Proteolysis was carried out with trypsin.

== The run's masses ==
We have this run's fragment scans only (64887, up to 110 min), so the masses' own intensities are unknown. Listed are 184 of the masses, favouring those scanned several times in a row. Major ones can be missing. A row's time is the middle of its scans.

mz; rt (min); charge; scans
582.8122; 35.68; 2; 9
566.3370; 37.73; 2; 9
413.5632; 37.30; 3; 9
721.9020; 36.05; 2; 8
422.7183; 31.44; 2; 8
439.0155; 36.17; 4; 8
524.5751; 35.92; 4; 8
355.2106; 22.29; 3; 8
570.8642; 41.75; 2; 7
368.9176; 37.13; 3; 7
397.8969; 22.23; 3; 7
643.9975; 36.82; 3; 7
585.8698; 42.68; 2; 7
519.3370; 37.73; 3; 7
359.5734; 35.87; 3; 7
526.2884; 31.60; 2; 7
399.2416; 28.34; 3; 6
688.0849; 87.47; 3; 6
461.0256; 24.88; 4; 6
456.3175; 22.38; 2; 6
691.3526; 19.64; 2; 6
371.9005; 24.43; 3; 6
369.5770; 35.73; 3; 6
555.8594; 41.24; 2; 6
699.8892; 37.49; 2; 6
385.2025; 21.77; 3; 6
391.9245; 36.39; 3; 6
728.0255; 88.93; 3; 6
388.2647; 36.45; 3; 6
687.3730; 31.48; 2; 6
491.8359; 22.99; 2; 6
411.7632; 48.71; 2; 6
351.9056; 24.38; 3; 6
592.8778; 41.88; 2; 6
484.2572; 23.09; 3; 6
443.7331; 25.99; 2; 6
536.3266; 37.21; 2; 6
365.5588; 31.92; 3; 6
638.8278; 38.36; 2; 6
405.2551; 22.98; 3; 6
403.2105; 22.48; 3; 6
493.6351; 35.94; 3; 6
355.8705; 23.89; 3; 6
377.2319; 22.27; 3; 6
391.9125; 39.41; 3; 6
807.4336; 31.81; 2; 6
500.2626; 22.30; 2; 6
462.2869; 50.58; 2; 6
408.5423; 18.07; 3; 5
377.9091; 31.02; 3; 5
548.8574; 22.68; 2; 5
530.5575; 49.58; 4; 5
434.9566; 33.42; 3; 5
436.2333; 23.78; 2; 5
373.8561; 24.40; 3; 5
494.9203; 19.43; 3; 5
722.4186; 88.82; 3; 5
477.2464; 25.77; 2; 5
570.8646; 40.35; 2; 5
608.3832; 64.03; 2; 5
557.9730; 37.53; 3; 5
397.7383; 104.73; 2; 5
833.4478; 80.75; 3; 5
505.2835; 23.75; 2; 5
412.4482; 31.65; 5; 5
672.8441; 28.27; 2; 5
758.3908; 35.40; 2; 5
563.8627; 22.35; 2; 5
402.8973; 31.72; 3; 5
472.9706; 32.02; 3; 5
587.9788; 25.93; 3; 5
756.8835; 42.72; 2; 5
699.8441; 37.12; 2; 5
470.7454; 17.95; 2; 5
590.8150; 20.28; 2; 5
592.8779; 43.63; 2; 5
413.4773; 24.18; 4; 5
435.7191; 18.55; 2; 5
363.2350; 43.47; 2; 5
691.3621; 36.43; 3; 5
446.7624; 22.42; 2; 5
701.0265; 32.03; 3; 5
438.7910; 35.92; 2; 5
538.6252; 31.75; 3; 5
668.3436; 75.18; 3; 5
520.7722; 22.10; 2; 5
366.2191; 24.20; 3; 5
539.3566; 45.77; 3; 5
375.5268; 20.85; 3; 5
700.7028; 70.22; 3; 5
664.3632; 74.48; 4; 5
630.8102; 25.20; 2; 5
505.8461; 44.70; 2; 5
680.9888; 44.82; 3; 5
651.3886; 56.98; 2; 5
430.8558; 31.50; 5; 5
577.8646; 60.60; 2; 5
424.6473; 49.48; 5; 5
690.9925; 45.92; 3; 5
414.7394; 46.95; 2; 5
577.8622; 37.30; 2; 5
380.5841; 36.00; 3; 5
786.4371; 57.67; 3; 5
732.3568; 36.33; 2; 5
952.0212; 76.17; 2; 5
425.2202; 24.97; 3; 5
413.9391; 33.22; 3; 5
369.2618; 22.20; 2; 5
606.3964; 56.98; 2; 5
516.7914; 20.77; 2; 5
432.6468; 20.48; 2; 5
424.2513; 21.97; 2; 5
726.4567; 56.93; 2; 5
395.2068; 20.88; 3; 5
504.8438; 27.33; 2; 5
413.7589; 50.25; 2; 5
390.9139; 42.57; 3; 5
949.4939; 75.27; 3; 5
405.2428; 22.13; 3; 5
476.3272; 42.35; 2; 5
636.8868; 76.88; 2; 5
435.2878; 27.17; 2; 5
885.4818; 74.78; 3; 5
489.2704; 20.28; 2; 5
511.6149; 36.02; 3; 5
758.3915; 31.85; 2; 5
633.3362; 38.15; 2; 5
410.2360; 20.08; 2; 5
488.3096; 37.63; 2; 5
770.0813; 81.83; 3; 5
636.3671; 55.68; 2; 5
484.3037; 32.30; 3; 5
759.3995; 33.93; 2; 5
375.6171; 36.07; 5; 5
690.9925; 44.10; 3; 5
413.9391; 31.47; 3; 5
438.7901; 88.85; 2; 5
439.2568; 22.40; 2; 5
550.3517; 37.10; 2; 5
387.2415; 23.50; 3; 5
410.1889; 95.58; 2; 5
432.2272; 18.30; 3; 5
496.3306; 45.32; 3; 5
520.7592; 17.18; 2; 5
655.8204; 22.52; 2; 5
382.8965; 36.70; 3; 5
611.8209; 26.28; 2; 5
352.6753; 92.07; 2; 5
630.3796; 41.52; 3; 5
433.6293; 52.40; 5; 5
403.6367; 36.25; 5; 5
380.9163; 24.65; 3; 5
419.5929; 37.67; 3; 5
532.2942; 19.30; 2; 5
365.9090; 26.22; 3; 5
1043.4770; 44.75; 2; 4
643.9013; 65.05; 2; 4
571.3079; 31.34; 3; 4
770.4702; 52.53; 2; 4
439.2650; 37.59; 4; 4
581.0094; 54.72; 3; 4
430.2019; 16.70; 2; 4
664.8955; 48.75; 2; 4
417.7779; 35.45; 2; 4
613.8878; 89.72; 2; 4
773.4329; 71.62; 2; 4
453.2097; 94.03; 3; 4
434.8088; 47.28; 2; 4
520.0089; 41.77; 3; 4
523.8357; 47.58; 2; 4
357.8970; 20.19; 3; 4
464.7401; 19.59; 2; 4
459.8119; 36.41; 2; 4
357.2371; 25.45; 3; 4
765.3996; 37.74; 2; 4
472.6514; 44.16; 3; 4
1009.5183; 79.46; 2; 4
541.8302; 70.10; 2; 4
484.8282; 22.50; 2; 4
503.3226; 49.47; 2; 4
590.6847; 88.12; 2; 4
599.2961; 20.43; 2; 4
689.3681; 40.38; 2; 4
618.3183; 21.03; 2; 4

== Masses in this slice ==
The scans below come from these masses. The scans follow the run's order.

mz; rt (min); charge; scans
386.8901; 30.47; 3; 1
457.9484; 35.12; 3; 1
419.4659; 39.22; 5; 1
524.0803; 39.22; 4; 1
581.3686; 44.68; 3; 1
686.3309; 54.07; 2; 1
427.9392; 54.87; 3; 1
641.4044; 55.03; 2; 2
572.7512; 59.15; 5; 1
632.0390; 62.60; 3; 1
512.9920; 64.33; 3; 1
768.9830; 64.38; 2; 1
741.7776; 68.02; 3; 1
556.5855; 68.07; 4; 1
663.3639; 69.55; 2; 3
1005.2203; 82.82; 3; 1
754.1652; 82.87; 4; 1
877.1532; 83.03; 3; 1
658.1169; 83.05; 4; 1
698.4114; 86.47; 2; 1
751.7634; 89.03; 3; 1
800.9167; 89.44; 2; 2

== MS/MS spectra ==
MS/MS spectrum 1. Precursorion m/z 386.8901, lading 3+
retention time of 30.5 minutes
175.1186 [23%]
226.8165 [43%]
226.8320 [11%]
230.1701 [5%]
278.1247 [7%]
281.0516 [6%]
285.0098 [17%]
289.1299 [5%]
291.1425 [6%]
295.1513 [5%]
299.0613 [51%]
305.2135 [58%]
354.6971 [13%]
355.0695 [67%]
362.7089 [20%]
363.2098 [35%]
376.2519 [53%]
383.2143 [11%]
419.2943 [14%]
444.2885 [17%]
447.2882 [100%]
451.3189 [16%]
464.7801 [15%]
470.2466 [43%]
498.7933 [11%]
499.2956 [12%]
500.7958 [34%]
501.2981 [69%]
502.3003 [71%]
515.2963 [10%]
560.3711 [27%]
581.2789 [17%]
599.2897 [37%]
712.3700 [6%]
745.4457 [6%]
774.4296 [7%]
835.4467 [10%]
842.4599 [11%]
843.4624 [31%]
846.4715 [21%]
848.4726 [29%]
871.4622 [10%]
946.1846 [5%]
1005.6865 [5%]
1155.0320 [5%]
Labelled peaks: 175.12 y(1); 291.14 y(5)-H2O^2+; 295.15 y(2)-NH3; 305.21 whole tag; 376.25 b(1); 383.21 y(3); 419.29 a(2); 447.29 b(2); 470.25 y(4); 560.37 b(3); 581.28 y(5)-H2O; 599.29 y(5); 712.37 y(6)
Candidates:
1) (+304.21)-AALESAHR (secure)

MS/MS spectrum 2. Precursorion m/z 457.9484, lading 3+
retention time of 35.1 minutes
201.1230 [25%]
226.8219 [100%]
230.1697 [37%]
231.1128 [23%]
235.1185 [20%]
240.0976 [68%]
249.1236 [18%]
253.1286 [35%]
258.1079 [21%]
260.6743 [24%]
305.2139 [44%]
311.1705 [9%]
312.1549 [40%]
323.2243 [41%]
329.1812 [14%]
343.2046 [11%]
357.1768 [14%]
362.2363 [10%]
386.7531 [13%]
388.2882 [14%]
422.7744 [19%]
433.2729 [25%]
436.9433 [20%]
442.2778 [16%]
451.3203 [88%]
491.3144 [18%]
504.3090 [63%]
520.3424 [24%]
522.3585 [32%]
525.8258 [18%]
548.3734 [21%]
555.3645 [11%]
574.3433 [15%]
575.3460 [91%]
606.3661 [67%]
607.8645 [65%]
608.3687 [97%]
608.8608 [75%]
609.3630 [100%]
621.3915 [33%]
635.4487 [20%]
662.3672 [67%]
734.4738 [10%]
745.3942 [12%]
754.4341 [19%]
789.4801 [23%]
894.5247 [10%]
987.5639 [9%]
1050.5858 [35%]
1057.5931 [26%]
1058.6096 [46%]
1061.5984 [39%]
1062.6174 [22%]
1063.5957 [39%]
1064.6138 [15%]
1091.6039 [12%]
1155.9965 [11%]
Labelled peaks: -
Candidates: unidentified

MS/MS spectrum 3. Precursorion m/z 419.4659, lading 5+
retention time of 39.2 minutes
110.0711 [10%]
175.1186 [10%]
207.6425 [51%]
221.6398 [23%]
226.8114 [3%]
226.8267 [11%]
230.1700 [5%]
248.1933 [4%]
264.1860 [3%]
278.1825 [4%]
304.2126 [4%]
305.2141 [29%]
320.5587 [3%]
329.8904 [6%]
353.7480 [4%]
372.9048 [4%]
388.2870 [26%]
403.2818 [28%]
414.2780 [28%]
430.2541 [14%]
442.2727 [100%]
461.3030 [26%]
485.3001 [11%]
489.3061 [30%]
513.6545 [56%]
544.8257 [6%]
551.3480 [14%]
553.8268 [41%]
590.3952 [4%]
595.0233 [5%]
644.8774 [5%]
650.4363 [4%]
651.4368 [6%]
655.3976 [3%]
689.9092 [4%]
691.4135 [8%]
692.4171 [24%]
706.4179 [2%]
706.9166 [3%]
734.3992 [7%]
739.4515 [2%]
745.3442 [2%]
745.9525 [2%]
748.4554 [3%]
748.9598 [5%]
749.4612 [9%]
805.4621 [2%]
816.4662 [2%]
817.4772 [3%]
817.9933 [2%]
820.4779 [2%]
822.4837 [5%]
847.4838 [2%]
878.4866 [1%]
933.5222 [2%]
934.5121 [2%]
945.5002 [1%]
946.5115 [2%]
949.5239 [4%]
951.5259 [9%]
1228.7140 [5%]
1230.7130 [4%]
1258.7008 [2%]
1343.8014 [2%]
Labelled peaks: 110.07 imm. H; 175.12 y(1); 221.64 b(1)^2+; 278.18 b(2)^2+; 304.21 y(2)^2+; 305.21 whole tag; 329.89 b(3)^3+; 353.75 y(3)^2+; 372.90 b(4)^3+; 403.28 y(4)^2+; 414.28 a(1); 430.25 b(6)^3+; 442.27 b(1); 489.31 y(6)^2+; 513.65 y(8)^3+; 544.83 y(7)-H2O^2+; 551.35 y(9)^3+; 553.83 y(7)^2+; 590.40 y(2)-NH3; 644.88 b(6)^2+; 734.40 int K(+304.21)EGD
Candidates:
1) (+304.21)-HIK(+304.21)EGDVVK(+304.21)R (secure)

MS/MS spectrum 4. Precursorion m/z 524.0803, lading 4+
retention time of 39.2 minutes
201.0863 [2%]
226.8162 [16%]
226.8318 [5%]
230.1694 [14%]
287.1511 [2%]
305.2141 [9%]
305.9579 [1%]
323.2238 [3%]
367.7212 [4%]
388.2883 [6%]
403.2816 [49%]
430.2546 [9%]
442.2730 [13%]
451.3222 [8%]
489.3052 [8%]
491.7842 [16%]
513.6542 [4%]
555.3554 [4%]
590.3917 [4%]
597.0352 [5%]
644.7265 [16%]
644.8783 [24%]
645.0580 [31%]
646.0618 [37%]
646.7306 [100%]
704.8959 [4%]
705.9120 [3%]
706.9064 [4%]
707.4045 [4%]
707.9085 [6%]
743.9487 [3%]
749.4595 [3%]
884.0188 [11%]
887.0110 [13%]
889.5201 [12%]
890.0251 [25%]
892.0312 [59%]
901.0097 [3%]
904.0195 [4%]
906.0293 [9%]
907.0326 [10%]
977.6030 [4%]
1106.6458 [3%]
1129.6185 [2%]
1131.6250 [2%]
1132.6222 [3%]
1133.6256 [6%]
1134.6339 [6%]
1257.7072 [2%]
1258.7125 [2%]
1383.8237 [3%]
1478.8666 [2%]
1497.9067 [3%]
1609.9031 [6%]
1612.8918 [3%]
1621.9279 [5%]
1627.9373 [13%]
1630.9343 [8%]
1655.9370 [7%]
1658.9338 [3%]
Same neutral mass as scan 3, in a different charge state and at about the same time. Shared peaks include scan 3's b(1), b(6)^2+, b(6)^3+, y(4)^2+, y(6)^2+ and y(8)^3+.
Labelled peaks: 305.21 whole tag; 403.28 y(4)^2+; 430.25 b(6)^3+; 442.27 b(1); 489.31 y(6)^2+; 513.65 y(8)^3+; 555.36 b(2); 590.39 y(2)-NH3; 644.88 b(6)^2+; 743.95 b(8)^2+; 977.60 y(6); 1106.65 y(7)
Candidates:
1) (+304.21)-HIK(+304.21)EGDVVK(+304.21)R (secure)

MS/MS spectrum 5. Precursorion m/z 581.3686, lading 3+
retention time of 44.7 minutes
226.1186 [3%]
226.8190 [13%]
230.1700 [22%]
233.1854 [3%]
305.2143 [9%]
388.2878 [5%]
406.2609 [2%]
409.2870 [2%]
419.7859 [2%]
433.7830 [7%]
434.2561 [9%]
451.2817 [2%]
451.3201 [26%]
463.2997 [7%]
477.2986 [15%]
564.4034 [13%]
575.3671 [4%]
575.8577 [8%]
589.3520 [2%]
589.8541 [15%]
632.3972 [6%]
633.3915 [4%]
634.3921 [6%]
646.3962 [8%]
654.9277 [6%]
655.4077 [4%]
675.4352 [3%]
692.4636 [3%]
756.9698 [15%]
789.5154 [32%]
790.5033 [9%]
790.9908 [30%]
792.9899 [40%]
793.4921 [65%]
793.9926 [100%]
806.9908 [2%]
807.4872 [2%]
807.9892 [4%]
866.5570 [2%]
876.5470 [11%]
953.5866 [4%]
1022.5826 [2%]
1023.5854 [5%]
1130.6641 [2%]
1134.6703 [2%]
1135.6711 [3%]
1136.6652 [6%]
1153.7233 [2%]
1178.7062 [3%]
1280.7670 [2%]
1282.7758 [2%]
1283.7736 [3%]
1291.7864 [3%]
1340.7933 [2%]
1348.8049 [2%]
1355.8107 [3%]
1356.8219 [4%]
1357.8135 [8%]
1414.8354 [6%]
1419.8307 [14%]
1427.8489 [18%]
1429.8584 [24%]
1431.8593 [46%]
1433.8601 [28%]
Labelled peaks: 305.21 whole tag; 406.26 a(1); 433.78 b(2)^2+; 434.26 b(1); 451.32 y(1); 477.30 b(3)^2+; 564.40 y(2); 575.37 parent-H2O^3+; 589.85 b(5)^2+; 646.40 b(6)^2+; 654.93 y(6)^2+; 675.44 y(3)-NH3; 692.46 y(3); 789.52 y(4); 866.56 b(2); 876.55 y(5); 953.59 b(3); 1178.71 b(5); 1291.79 b(6)
Candidates:
1) (+304.21)-EK(+304.21)SPQIK(+304.21) (secure)

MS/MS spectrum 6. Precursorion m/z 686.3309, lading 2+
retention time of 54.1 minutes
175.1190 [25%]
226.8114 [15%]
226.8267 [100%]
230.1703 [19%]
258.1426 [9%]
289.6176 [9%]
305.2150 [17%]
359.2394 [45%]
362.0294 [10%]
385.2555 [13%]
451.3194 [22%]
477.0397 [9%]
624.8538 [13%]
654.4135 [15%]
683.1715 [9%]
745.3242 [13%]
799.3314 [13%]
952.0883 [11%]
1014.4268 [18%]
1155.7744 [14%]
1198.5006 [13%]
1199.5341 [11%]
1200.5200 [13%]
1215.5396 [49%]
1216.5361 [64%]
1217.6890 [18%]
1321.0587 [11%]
Labelled peaks: -
Candidates: no peptide assigned

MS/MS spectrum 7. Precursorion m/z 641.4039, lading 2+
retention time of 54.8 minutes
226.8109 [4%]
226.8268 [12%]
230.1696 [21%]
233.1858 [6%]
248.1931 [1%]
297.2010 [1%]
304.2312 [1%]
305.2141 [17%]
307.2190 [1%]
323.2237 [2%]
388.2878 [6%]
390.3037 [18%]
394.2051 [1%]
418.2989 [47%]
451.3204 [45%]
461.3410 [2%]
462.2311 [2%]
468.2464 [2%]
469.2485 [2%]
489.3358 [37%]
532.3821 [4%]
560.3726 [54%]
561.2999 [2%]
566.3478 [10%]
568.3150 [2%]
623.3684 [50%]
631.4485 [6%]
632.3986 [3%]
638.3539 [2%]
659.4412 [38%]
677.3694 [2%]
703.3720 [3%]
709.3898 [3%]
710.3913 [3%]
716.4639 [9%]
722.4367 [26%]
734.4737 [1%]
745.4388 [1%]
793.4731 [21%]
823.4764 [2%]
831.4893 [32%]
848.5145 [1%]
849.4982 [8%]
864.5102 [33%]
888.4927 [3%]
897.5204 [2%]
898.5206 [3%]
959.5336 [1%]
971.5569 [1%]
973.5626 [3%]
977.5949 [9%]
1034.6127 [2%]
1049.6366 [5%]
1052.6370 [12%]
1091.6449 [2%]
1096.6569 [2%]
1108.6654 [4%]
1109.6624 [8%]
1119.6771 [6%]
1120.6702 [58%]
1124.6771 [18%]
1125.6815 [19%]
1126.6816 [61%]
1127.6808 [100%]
Labelled peaks: 305.21 whole tag; 390.30 a(1); 418.30 b(1); 451.32 y(1); 461.34 a(2); 489.34 b(2); 532.38 a(3); 560.37 b(3); 566.35 y(2); 623.37 y(3); 631.45 a(4); 632.40 parent-H2O^2+; 659.44 b(4); 716.46 b(5); 722.44 y(4); 793.47 y(5); 831.49 b(6); 864.51 y(6)
Candidates:
1) (+304.21)-LAAVGDK(+304.21) (secure)

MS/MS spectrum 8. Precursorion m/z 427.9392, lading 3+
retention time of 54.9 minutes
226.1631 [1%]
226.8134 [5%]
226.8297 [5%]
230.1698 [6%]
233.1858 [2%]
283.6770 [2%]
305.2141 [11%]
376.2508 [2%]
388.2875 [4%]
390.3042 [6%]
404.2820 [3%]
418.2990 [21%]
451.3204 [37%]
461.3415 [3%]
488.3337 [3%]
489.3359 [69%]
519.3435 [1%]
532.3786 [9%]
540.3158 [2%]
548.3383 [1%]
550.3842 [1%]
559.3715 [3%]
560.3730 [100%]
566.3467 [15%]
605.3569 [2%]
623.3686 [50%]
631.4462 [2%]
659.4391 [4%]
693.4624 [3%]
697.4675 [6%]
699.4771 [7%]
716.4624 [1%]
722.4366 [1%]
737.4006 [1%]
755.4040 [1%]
Same neutral mass as scan 7, at another charge and at about the same time. Shared peaks include scan 7's b(2), b(3), b(4), b(5), y(1), y(2), y(3) and y(4).
Labelled peaks: 226.16 y(1)^2+; 283.68 y(2)^2+; 305.21 whole tag; 390.30 a(1); 418.30 b(1); 451.32 y(1); 461.34 a(2); 489.34 b(2); 532.38 a(3); 548.34 y(2)-H2O; 560.37 b(3); 566.35 y(2); 605.36 y(3)-H2O; 623.37 y(3); 631.45 a(4); 659.44 b(4); 716.46 b(5); 722.44 y(4)
Candidates:
1) (+304.21)-LAAVGDK(+304.21) (secure)

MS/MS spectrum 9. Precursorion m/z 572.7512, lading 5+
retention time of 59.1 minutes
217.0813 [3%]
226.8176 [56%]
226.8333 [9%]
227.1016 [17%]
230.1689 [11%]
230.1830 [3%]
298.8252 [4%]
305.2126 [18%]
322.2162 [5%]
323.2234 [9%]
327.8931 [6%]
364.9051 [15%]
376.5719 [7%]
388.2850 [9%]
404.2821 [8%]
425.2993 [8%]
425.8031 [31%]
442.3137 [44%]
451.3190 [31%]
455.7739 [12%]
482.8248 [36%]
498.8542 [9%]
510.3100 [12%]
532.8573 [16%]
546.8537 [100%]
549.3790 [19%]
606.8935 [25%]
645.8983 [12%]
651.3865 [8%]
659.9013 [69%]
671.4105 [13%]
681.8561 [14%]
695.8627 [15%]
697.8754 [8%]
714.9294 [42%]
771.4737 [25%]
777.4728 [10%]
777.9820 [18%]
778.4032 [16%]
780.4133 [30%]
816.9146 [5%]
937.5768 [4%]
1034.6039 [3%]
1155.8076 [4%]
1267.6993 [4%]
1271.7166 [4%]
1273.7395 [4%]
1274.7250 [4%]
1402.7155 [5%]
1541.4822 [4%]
Labelled peaks: 217.08 int SE; 227.10 int PE; 305.21 whole tag; 425.80 b(2)^2+; 442.31 y(2)^2+; 451.32 y(1); 482.82 b(3)^2+; 498.85 y(3)^2+; 546.85 b(4)^2+; 549.38 y(4)^2+; 606.89 y(5)^2+; 651.39 b(6)-NH3^2+; 659.90 b(6)^2+; 671.41 y(6)^2+; 714.93 y(7)^2+; 771.47 y(8)^2+
Candidates:
1) (+304.21)-LK(+304.21)NQPELSEDTIK(+304.21)K(+304.21) (secure)

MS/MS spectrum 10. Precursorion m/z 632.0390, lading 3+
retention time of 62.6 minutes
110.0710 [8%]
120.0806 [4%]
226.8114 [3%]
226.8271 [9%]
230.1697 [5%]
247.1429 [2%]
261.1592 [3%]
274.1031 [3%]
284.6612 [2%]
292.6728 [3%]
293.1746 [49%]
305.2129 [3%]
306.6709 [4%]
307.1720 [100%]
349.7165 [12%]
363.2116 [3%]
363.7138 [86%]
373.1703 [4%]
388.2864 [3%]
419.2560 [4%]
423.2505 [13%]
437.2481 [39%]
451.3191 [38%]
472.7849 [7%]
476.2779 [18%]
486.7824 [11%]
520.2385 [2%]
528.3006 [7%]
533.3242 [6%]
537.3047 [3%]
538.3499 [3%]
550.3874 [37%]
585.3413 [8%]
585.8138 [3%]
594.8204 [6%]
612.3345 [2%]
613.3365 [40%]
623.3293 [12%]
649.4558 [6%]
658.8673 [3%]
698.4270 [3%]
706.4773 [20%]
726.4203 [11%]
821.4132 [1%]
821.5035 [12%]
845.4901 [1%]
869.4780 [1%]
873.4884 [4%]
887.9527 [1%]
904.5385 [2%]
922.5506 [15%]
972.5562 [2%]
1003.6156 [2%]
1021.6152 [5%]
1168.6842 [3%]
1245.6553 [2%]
Labelled peaks: 110.07 imm. H; 120.08 imm. F; 247.14 int FV; 261.16 int LF; 274.10 int TDG; 305.21 whole tag; 307.17 b(3)^2+; 363.71 b(4)^2+; 373.17 int VTDG; 419.26 b(1); 437.25 b(5)^2+; 451.32 y(1); 476.28 b(2); 486.78 b(6)^2+; 528.30 b(7)-H2O^2+; 537.30 b(7)^2+; 550.39 y(2); 585.34 a(3); 585.81 b(8)-H2O^2+; 594.82 b(8)^2+; 613.34 b(3); 623.33 b(9)^2+; 649.46 y(3); 698.43 a(4); 706.48 y(4); 726.42 b(4); 821.50 y(5); 845.49 a(5); 873.49 b(5); 904.54 y(6)-H2O; 922.55 y(6); 972.56 b(6); 1003.62 y(7)-H2O; 1021.62 y(7); 1168.68 y(8); 1245.66 b(9)
Candidates:
1) (+304.21)-NGHLFVTDGVVK(+304.21) (secure)

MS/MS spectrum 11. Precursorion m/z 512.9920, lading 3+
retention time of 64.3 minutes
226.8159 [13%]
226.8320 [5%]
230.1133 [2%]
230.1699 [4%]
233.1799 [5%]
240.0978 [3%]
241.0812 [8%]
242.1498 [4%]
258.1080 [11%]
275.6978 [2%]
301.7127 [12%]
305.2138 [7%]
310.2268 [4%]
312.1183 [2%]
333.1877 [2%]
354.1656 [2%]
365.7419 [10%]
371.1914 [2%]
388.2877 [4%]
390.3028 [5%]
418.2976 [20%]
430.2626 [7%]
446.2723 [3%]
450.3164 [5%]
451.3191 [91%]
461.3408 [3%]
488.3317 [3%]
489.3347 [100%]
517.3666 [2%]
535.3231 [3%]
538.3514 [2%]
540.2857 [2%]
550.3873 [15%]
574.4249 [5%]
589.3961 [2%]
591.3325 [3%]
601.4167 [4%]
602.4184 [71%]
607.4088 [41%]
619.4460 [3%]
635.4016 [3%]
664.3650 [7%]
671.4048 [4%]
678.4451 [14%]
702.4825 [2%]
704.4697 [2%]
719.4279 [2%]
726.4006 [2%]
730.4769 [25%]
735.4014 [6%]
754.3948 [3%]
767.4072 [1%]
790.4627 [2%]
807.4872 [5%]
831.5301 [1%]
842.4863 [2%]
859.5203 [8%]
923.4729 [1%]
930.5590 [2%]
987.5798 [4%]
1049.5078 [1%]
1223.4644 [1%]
Labelled peaks: 230.11 int QE-CO; 240.10 int QE-H2O; 242.15 int LQ; 258.11 int QE; 275.70 y(2)^2+; 305.21 whole tag; 371.19 int LQE; 390.30 a(1); 418.30 b(1); 451.32 y(1); 461.34 a(2); 489.33 b(2); 550.39 y(2); 574.42 a(3); 589.40 y(3)-H2O; 602.42 b(3); 607.41 y(3); 678.45 y(4); 702.48 a(4); 730.48 b(4); 790.46 y(5)-NH3; 807.49 y(5); 831.53 a(5); 842.49 b(5)-NH3; 859.52 b(5); 930.56 b(6); 987.58 b(7)
Candidates:
1) (+304.21)-LALQEAGVK(+304.21) (secure)

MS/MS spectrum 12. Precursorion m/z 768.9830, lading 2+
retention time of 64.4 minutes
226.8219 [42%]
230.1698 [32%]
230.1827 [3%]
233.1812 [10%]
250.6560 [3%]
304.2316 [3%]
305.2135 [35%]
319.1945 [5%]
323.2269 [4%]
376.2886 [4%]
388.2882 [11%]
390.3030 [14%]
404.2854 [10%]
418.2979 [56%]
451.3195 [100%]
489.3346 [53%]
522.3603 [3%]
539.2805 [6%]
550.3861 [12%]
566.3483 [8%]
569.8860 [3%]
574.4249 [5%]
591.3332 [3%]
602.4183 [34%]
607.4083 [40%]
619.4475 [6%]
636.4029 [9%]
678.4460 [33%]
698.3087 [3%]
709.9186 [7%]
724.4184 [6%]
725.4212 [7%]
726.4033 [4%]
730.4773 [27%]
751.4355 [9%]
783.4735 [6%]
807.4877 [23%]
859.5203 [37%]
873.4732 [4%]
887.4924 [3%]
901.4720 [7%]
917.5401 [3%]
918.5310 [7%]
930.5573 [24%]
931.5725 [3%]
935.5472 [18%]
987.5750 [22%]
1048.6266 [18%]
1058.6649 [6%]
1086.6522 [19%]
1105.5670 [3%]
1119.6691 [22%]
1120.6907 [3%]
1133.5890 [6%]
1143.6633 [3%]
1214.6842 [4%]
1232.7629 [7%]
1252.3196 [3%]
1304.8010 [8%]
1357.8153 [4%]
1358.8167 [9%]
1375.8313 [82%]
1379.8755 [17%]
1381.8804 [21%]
Same neutral mass as scan 11, in a different charge state and at about the same time. Recurring here: that scan's b(5), b(6), b(7), y(1), y(2), y(3), y(4) and y(5).
Labelled peaks: 305.21 whole tag; 390.30 a(1); 418.30 b(1); 451.32 y(1); 489.33 b(2); 550.39 y(2); 574.42 a(3); 602.42 b(3); 607.41 y(3); 678.45 y(4); 730.48 b(4); 807.49 y(5); 859.52 b(5); 917.54 y(6)-H2O; 930.56 b(6); 935.55 y(6); 987.58 b(7); 1048.63 y(7); 1086.65 b(8); 1119.67 y(8)
Candidates:
1) (+304.21)-LALQEAGVK(+304.21) (secure)

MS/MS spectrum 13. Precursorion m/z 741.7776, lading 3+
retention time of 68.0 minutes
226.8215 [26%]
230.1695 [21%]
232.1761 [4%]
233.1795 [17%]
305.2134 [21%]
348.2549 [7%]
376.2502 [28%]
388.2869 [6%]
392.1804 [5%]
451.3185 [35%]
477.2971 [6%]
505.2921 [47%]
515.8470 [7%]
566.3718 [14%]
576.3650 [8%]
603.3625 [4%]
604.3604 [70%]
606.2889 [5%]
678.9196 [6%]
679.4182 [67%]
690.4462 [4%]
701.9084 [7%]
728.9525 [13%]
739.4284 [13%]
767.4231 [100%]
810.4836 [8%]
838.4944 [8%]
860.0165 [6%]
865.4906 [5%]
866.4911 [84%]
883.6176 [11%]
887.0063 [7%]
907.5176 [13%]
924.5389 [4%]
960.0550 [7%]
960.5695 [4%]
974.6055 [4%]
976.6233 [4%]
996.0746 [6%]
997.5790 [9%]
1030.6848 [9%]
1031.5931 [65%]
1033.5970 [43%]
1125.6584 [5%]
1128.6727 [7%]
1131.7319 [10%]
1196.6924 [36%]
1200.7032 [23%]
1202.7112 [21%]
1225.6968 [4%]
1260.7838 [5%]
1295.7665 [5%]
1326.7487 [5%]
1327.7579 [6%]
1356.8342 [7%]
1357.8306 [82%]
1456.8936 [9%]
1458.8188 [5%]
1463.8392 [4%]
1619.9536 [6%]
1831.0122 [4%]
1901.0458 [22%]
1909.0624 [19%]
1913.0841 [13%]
Labelled peaks: 305.21 whole tag; 348.25 a(1); 376.25 b(1); 392.18 int EVY; 451.32 y(1); 477.30 a(2); 505.29 b(2); 515.85 y(3)^2+; 566.37 y(4)^2+; 576.37 a(3); 604.36 b(3); 679.42 y(6)^2+; 728.95 y(7)^2+; 739.43 a(4); 767.42 b(4); 810.48 y(8)^2+; 838.49 a(5); 860.02 y(9)^2+; 866.49 b(5); 883.62 y(2); 887.01 b(10)^2+; 907.52 int PETFK(+304.21); 924.54 y(10)^2+; 1030.68 y(3); 1131.73 y(4); 1260.78 y(5); 1357.83 y(6); 1456.89 y(7); 1619.95 y(8)
Candidates:
1) (+304.21)-AEVYVPETFK(+304.21)K(+304.21) (secure)

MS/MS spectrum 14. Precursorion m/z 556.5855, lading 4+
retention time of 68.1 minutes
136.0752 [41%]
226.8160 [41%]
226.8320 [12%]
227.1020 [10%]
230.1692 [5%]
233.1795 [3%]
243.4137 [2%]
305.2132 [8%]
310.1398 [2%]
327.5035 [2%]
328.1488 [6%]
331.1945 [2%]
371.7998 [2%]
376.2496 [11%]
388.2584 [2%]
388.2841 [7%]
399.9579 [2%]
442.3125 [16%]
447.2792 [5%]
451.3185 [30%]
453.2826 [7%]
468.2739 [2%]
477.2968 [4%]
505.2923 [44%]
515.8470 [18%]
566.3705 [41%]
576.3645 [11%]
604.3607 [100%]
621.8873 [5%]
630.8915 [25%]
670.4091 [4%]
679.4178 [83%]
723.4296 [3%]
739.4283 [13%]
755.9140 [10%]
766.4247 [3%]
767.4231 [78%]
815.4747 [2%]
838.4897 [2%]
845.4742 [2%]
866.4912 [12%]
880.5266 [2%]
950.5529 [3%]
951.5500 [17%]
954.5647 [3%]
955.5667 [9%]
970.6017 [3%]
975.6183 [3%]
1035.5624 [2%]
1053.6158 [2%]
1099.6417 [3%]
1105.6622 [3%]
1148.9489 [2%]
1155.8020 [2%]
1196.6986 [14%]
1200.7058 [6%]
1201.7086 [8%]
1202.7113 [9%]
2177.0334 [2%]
The same neutral mass as scan 13, in a different charge state and at about the same time. The peaks in common include scan 13's b(2), b(3), b(4), b(5), y(1), y(3)^2+, y(4)^2+ and y(6)^2+.
Labelled peaks: 136.08 imm. Y; 227.10 int PE; 305.21 whole tag; 310.14 int PET-H2O; 328.15 int PET; 376.25 b(1); 442.31 y(2)^2+; 451.32 y(1); 453.28 y(6)^3+; 477.30 a(2); 505.29 b(2); 515.85 y(3)^2+; 566.37 y(4)^2+; 576.36 a(3); 604.36 b(3); 621.89 y(5)-H2O^2+; 630.89 y(5)^2+; 670.41 y(6)-H2O^2+; 679.42 y(6)^2+; 739.43 a(4); 767.42 b(4); 866.49 b(5)
Candidates:
1) (+304.21)-AEVYVPETFK(+304.21)K(+304.21) (secure)

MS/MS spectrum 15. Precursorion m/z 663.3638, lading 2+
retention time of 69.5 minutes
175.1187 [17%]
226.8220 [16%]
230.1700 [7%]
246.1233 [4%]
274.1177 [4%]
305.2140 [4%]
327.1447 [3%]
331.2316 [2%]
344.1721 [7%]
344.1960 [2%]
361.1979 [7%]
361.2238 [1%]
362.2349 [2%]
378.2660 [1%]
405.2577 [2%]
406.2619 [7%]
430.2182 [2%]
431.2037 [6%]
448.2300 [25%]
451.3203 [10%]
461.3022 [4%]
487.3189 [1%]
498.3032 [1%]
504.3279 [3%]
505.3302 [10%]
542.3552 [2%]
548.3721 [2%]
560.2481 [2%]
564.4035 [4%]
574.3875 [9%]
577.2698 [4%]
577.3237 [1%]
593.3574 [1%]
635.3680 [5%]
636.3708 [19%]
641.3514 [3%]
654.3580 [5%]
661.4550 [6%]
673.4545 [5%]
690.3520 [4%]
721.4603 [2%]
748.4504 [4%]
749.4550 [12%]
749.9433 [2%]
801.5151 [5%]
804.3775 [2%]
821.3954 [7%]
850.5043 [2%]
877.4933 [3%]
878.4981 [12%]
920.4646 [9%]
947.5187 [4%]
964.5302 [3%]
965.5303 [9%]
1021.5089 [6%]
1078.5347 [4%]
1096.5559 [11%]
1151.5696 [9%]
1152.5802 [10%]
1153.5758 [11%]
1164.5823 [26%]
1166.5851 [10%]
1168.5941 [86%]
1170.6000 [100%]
Labelled peaks: 175.12 y(1); 305.21 whole tag; 344.17 y(2)-NH3; 361.20 y(2); 378.27 a(1); 406.26 b(1); 430.22 y(3)-H2O; 431.20 y(3)-NH3; 448.23 y(3); 487.32 b(2)-H2O; 505.33 b(2); 560.25 y(4)-NH3; 577.27 y(4); 636.37 b(3); 654.36 parent-H2O^2+; 690.35 y(5); 721.46 a(4); 749.46 b(4); 804.38 y(6)-NH3; 821.40 y(6); 850.50 a(5); 878.50 b(5); 920.46 y(7); 947.52 b(6)-H2O; 965.53 b(6)
Candidates:
1) (+304.21)-TVMLESWR (secure)

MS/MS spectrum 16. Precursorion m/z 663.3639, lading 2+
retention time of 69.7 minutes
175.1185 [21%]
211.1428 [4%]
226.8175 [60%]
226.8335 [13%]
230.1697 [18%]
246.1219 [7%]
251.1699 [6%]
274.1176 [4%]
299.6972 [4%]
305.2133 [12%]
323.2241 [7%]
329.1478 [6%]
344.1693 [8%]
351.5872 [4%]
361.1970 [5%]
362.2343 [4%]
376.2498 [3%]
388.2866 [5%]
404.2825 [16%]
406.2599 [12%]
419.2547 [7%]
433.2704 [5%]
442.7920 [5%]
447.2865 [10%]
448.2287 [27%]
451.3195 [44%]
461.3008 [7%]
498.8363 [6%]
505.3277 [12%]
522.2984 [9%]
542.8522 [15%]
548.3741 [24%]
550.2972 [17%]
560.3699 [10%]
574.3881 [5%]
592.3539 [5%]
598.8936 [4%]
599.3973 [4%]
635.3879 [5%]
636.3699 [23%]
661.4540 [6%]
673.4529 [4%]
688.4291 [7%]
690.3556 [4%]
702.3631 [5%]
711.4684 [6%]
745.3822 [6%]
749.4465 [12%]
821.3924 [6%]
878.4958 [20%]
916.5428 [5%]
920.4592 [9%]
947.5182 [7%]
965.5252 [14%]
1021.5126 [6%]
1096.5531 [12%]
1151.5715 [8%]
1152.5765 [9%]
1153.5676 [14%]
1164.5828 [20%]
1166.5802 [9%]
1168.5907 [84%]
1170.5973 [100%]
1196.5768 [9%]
The same precursor as scan 15 and at about the same time. Shared peaks include that scan's b(5), b(6), y(1), y(2), y(3), y(5), y(6) and y(7).
Labelled peaks: 175.12 y(1); 305.21 whole tag; 344.17 y(2)-NH3; 361.20 y(2); 406.26 b(1); 448.23 y(3); 505.33 b(2); 636.37 b(3); 690.36 y(5); 749.45 b(4); 821.39 y(6); 878.50 b(5); 920.46 y(7); 947.52 b(6)-H2O; 965.53 b(6)
Candidates:
1) (+304.21)-TVMLESWR (secure)

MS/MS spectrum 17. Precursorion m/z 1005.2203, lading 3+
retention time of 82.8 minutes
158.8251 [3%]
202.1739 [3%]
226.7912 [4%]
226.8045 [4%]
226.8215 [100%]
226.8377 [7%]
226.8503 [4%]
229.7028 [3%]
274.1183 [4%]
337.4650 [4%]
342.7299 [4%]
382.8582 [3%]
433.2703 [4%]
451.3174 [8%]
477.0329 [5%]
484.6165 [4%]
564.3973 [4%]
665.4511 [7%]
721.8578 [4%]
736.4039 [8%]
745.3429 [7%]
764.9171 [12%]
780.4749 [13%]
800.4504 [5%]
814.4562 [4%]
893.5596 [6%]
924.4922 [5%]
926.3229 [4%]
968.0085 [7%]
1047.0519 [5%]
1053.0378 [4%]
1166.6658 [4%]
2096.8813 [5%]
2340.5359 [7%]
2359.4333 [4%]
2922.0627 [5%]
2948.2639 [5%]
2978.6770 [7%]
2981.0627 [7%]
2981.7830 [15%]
Labelled peaks: 433.27 b(1); 451.32 y(1); 564.40 y(2); 665.45 y(3); 736.40 b(7)^2+; 764.92 b(8)^2+; 780.47 y(4); 814.46 b(9)^2+; 893.56 y(5); 924.49 b(11)^2+; 968.01 b(12)^2+; 1166.67 y(7)
Candidates:
1) (+304.21)-QK(+304.21)EQFSDGVGYSWIDTLK(+304.21) (secure)

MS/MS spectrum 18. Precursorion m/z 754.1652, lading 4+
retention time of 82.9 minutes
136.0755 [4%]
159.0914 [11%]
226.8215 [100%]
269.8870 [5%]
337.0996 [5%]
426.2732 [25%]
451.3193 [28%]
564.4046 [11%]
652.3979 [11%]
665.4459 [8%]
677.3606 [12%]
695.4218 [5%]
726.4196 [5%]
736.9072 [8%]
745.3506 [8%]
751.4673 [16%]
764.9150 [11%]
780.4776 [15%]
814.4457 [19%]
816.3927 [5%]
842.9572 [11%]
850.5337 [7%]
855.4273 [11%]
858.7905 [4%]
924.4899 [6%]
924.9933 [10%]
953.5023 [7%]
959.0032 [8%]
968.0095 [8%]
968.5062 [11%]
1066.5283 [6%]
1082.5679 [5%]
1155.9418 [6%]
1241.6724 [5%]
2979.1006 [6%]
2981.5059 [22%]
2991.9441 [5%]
The same neutral mass as scan 17, in a different charge state and at about the same time. Shared peaks include scan 17's b(8)^2+, b(9)^2+, b(11)^2+, b(12)^2+, y(1), y(2), y(3) and y(4).
Labelled peaks: 136.08 imm. Y; 159.09 imm. W; 451.32 y(1); 564.40 y(2); 665.45 y(3); 764.92 b(8)^2+; 780.48 y(4); 814.45 b(9)^2+; 842.96 b(10)^2+; 924.49 b(11)^2+; 924.99 b(11)^2+ isotope; 959.00 b(12)-H2O^2+; 968.01 b(12)^2+; 968.51 b(12)^2+ isotope; 1066.53 y(16)-NH3^2+
Candidates:
1) (+304.21)-QK(+304.21)EQFSDGVGYSWIDTLK(+304.21) (secure)

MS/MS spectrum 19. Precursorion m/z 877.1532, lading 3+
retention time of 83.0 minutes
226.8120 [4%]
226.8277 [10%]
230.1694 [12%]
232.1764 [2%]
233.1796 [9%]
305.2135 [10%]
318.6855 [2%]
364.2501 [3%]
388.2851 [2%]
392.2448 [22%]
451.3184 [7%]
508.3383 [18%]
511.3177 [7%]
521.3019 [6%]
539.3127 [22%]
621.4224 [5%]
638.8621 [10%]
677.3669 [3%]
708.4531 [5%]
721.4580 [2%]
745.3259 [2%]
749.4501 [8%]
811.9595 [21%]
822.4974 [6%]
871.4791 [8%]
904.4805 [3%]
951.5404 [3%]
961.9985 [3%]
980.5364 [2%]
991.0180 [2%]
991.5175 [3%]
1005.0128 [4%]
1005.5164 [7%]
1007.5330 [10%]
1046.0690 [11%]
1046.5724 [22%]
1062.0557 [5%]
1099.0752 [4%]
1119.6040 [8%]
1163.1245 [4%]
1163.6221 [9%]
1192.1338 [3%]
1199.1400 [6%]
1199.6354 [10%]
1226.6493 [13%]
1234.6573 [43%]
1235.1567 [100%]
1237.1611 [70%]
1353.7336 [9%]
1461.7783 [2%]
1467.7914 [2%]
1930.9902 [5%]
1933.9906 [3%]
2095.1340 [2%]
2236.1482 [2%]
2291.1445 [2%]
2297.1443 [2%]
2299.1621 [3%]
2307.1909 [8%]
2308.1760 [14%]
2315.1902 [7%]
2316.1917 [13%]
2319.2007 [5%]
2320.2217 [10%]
Labelled peaks: 305.21 whole tag; 364.25 a(1); 392.24 b(1); 451.32 y(1); 508.34 y(2); 511.32 a(2); 521.30 b(2)-H2O; 539.31 b(2); 621.42 y(3); 638.86 b(8)^2+; 677.37 y(10)^2+; 708.45 y(4); 721.46 a(4); 749.45 b(4); 811.96 y(12)^2+; 822.50 y(5); 871.48 parent-NH3^3+; 904.48 b(13)^2+; 951.54 y(6); 1005.01 b(15)^2+; 1005.52 b(15)^2+ isotope; 1007.53 b(6); 1046.07 y(16)^2+; 1046.57 y(16)^2+ isotope; 1119.60 y(17)^2+; 1353.73 y(10)
Candidates:
1) (+304.21)-SFPIEELRPFASENSLGK(+304.21) (secure)

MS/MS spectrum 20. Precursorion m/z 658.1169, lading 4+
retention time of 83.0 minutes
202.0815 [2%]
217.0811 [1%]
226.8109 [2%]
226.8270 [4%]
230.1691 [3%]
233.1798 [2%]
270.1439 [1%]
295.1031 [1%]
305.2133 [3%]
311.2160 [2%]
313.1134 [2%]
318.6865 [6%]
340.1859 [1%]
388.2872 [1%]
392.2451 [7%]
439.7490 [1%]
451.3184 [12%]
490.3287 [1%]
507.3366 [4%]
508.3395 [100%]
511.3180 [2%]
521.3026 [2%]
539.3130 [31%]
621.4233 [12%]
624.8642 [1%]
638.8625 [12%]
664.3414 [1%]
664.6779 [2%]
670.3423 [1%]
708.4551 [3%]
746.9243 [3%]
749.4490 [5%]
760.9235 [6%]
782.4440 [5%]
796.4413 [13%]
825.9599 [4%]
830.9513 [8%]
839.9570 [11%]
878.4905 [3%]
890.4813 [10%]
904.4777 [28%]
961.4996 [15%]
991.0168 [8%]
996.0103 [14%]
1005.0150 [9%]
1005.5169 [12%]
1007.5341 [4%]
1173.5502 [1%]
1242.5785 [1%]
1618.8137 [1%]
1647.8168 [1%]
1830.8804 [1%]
Same neutral mass as scan 19, in a different charge state and at about the same time. Shared peaks include that scan's b(6), b(8)^2+, b(13)^2+, b(15)^2+, y(1), y(2), y(3) and y(4).
Labelled peaks: 202.08 int NS; 217.08 int SE; 305.21 whole tag; 311.22 y(3)^2+; 340.19 int PIE; 392.25 b(1); 451.32 y(1); 490.33 y(2)-H2O; 508.34 y(2); 511.32 a(2); 521.30 b(2)-H2O; 539.31 b(2); 621.42 y(3); 638.86 b(8)^2+; 708.46 y(4); 749.45 b(4); 760.92 b(10)^2+; 796.44 b(11)^2+; 830.95 b(12)-H2O^2+; 839.96 b(12)^2+; 878.49 b(5); 904.48 b(13)^2+; 961.50 b(14)^2+; 996.01 b(15)-H2O^2+; 1005.02 b(15)^2+; 1005.52 b(15)^2+ isotope; 1007.53 b(6)
Candidates:
1) (+304.21)-SFPIEELRPFASENSLGK(+304.21) (secure)

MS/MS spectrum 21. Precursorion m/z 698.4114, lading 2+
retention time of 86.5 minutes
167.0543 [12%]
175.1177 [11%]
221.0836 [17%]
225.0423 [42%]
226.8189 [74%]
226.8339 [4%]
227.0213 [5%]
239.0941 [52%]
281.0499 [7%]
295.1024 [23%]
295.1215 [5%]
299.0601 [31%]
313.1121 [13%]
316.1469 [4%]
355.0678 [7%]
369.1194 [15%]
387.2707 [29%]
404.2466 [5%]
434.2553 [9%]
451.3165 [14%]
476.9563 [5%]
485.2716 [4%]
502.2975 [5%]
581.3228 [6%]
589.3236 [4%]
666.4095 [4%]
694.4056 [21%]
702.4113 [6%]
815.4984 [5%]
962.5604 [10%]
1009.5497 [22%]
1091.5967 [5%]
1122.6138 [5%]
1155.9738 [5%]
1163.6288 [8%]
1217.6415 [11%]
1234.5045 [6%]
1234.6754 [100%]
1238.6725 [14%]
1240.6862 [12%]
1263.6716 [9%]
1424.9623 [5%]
Labelled peaks: 175.12 y(1); 316.15 int LSD; 387.27 y(3); 434.26 b(1); 485.27 y(4)-NH3; 502.30 y(4); 581.32 b(2); 589.32 y(5); 666.41 a(3); 694.41 b(3); 702.41 y(6); 815.50 y(7); 962.56 y(8); 1009.55 b(6)
Candidates:
1) (+304.21)-EFLLSDLVR (secure)

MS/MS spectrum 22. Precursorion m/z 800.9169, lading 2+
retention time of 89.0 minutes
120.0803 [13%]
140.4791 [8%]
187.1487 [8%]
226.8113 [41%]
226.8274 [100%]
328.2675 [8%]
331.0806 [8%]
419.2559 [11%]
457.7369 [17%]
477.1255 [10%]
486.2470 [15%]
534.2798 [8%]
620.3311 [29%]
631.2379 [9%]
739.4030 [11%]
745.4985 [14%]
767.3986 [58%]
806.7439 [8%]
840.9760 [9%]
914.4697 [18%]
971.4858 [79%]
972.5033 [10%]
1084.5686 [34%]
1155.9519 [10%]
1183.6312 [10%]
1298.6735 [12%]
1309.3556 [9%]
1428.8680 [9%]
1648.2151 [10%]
Labelled peaks: 120.08 imm. F; 419.26 b(1); 620.33 b(3); 739.40 a(4); 767.40 b(4); 914.47 b(5); 971.49 b(6); 1084.57 b(7); 1183.63 b(8); 1298.67 b(9)
Candidates:
1) (+304.21)-NSNFFGLVDGLN (secure)

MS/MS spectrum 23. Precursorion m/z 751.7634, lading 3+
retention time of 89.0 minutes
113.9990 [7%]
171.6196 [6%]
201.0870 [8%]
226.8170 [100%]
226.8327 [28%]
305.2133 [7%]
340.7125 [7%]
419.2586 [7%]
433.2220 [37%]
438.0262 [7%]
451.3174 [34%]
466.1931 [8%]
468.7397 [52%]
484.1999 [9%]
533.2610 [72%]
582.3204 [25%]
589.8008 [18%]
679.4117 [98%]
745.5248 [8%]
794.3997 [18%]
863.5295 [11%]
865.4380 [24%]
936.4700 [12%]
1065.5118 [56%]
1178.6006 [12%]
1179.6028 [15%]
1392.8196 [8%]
Labelled peaks: 201.09 int AE; 305.21 whole tag; 419.26 b(1); 451.32 y(1); 484.20 int PDAAE; 582.32 b(2); 679.41 y(3); 794.40 b(4); 863.53 y(5); 865.44 b(5); 936.47 b(6); 1065.51 b(7); 1178.60 b(8); 1179.60 b(8) isotope
Candidates:
1) (+304.21)-NYPDAAELVLLAPMK(+304.21) (secure)

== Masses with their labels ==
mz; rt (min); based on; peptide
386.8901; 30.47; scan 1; (+304.21)-AALESAHR
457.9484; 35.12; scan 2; unassigned
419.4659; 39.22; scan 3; (+304.21)-HIK(+304.21)EGDVVK(+304.21)R
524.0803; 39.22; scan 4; (+304.21)-HIK(+304.21)EGDVVK(+304.21)R
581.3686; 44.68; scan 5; (+304.21)-EK(+304.21)SPQIK(+304.21)
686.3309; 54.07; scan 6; unassigned
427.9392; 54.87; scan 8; (+304.21)-LAAVGDK(+304.21)
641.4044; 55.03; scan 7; (+304.21)-LAAVGDK(+304.21)
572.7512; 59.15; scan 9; (+304.21)-LK(+304.21)NQPELSEDTIK(+304.21)K(+304.21)
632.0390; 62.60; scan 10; (+304.21)-NGHLFVTDGVVK(+304.21)
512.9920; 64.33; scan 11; (+304.21)-LALQEAGVK(+304.21)
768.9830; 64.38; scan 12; (+304.21)-LALQEAGVK(+304.21)
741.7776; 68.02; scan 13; (+304.21)-AEVYVPETFK(+304.21)K(+304.21)
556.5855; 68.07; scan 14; (+304.21)-AEVYVPETFK(+304.21)K(+304.21)
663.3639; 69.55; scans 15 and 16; (+304.21)-TVMLESWR
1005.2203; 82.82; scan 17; (+304.21)-QK(+304.21)EQFSDGVGYSWIDTLK(+304.21)
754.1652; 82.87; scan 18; (+304.21)-QK(+304.21)EQFSDGVGYSWIDTLK(+304.21)
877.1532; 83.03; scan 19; (+304.21)-SFPIEELRPFASENSLGK(+304.21)
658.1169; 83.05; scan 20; (+304.21)-SFPIEELRPFASENSLGK(+304.21)
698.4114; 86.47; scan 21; (+304.21)-EFLLSDLVR
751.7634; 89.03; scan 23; (+304.21)-NYPDAAELVLLAPMK(+304.21)
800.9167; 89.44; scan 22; (+304.21)-NSNFFGLVDGLN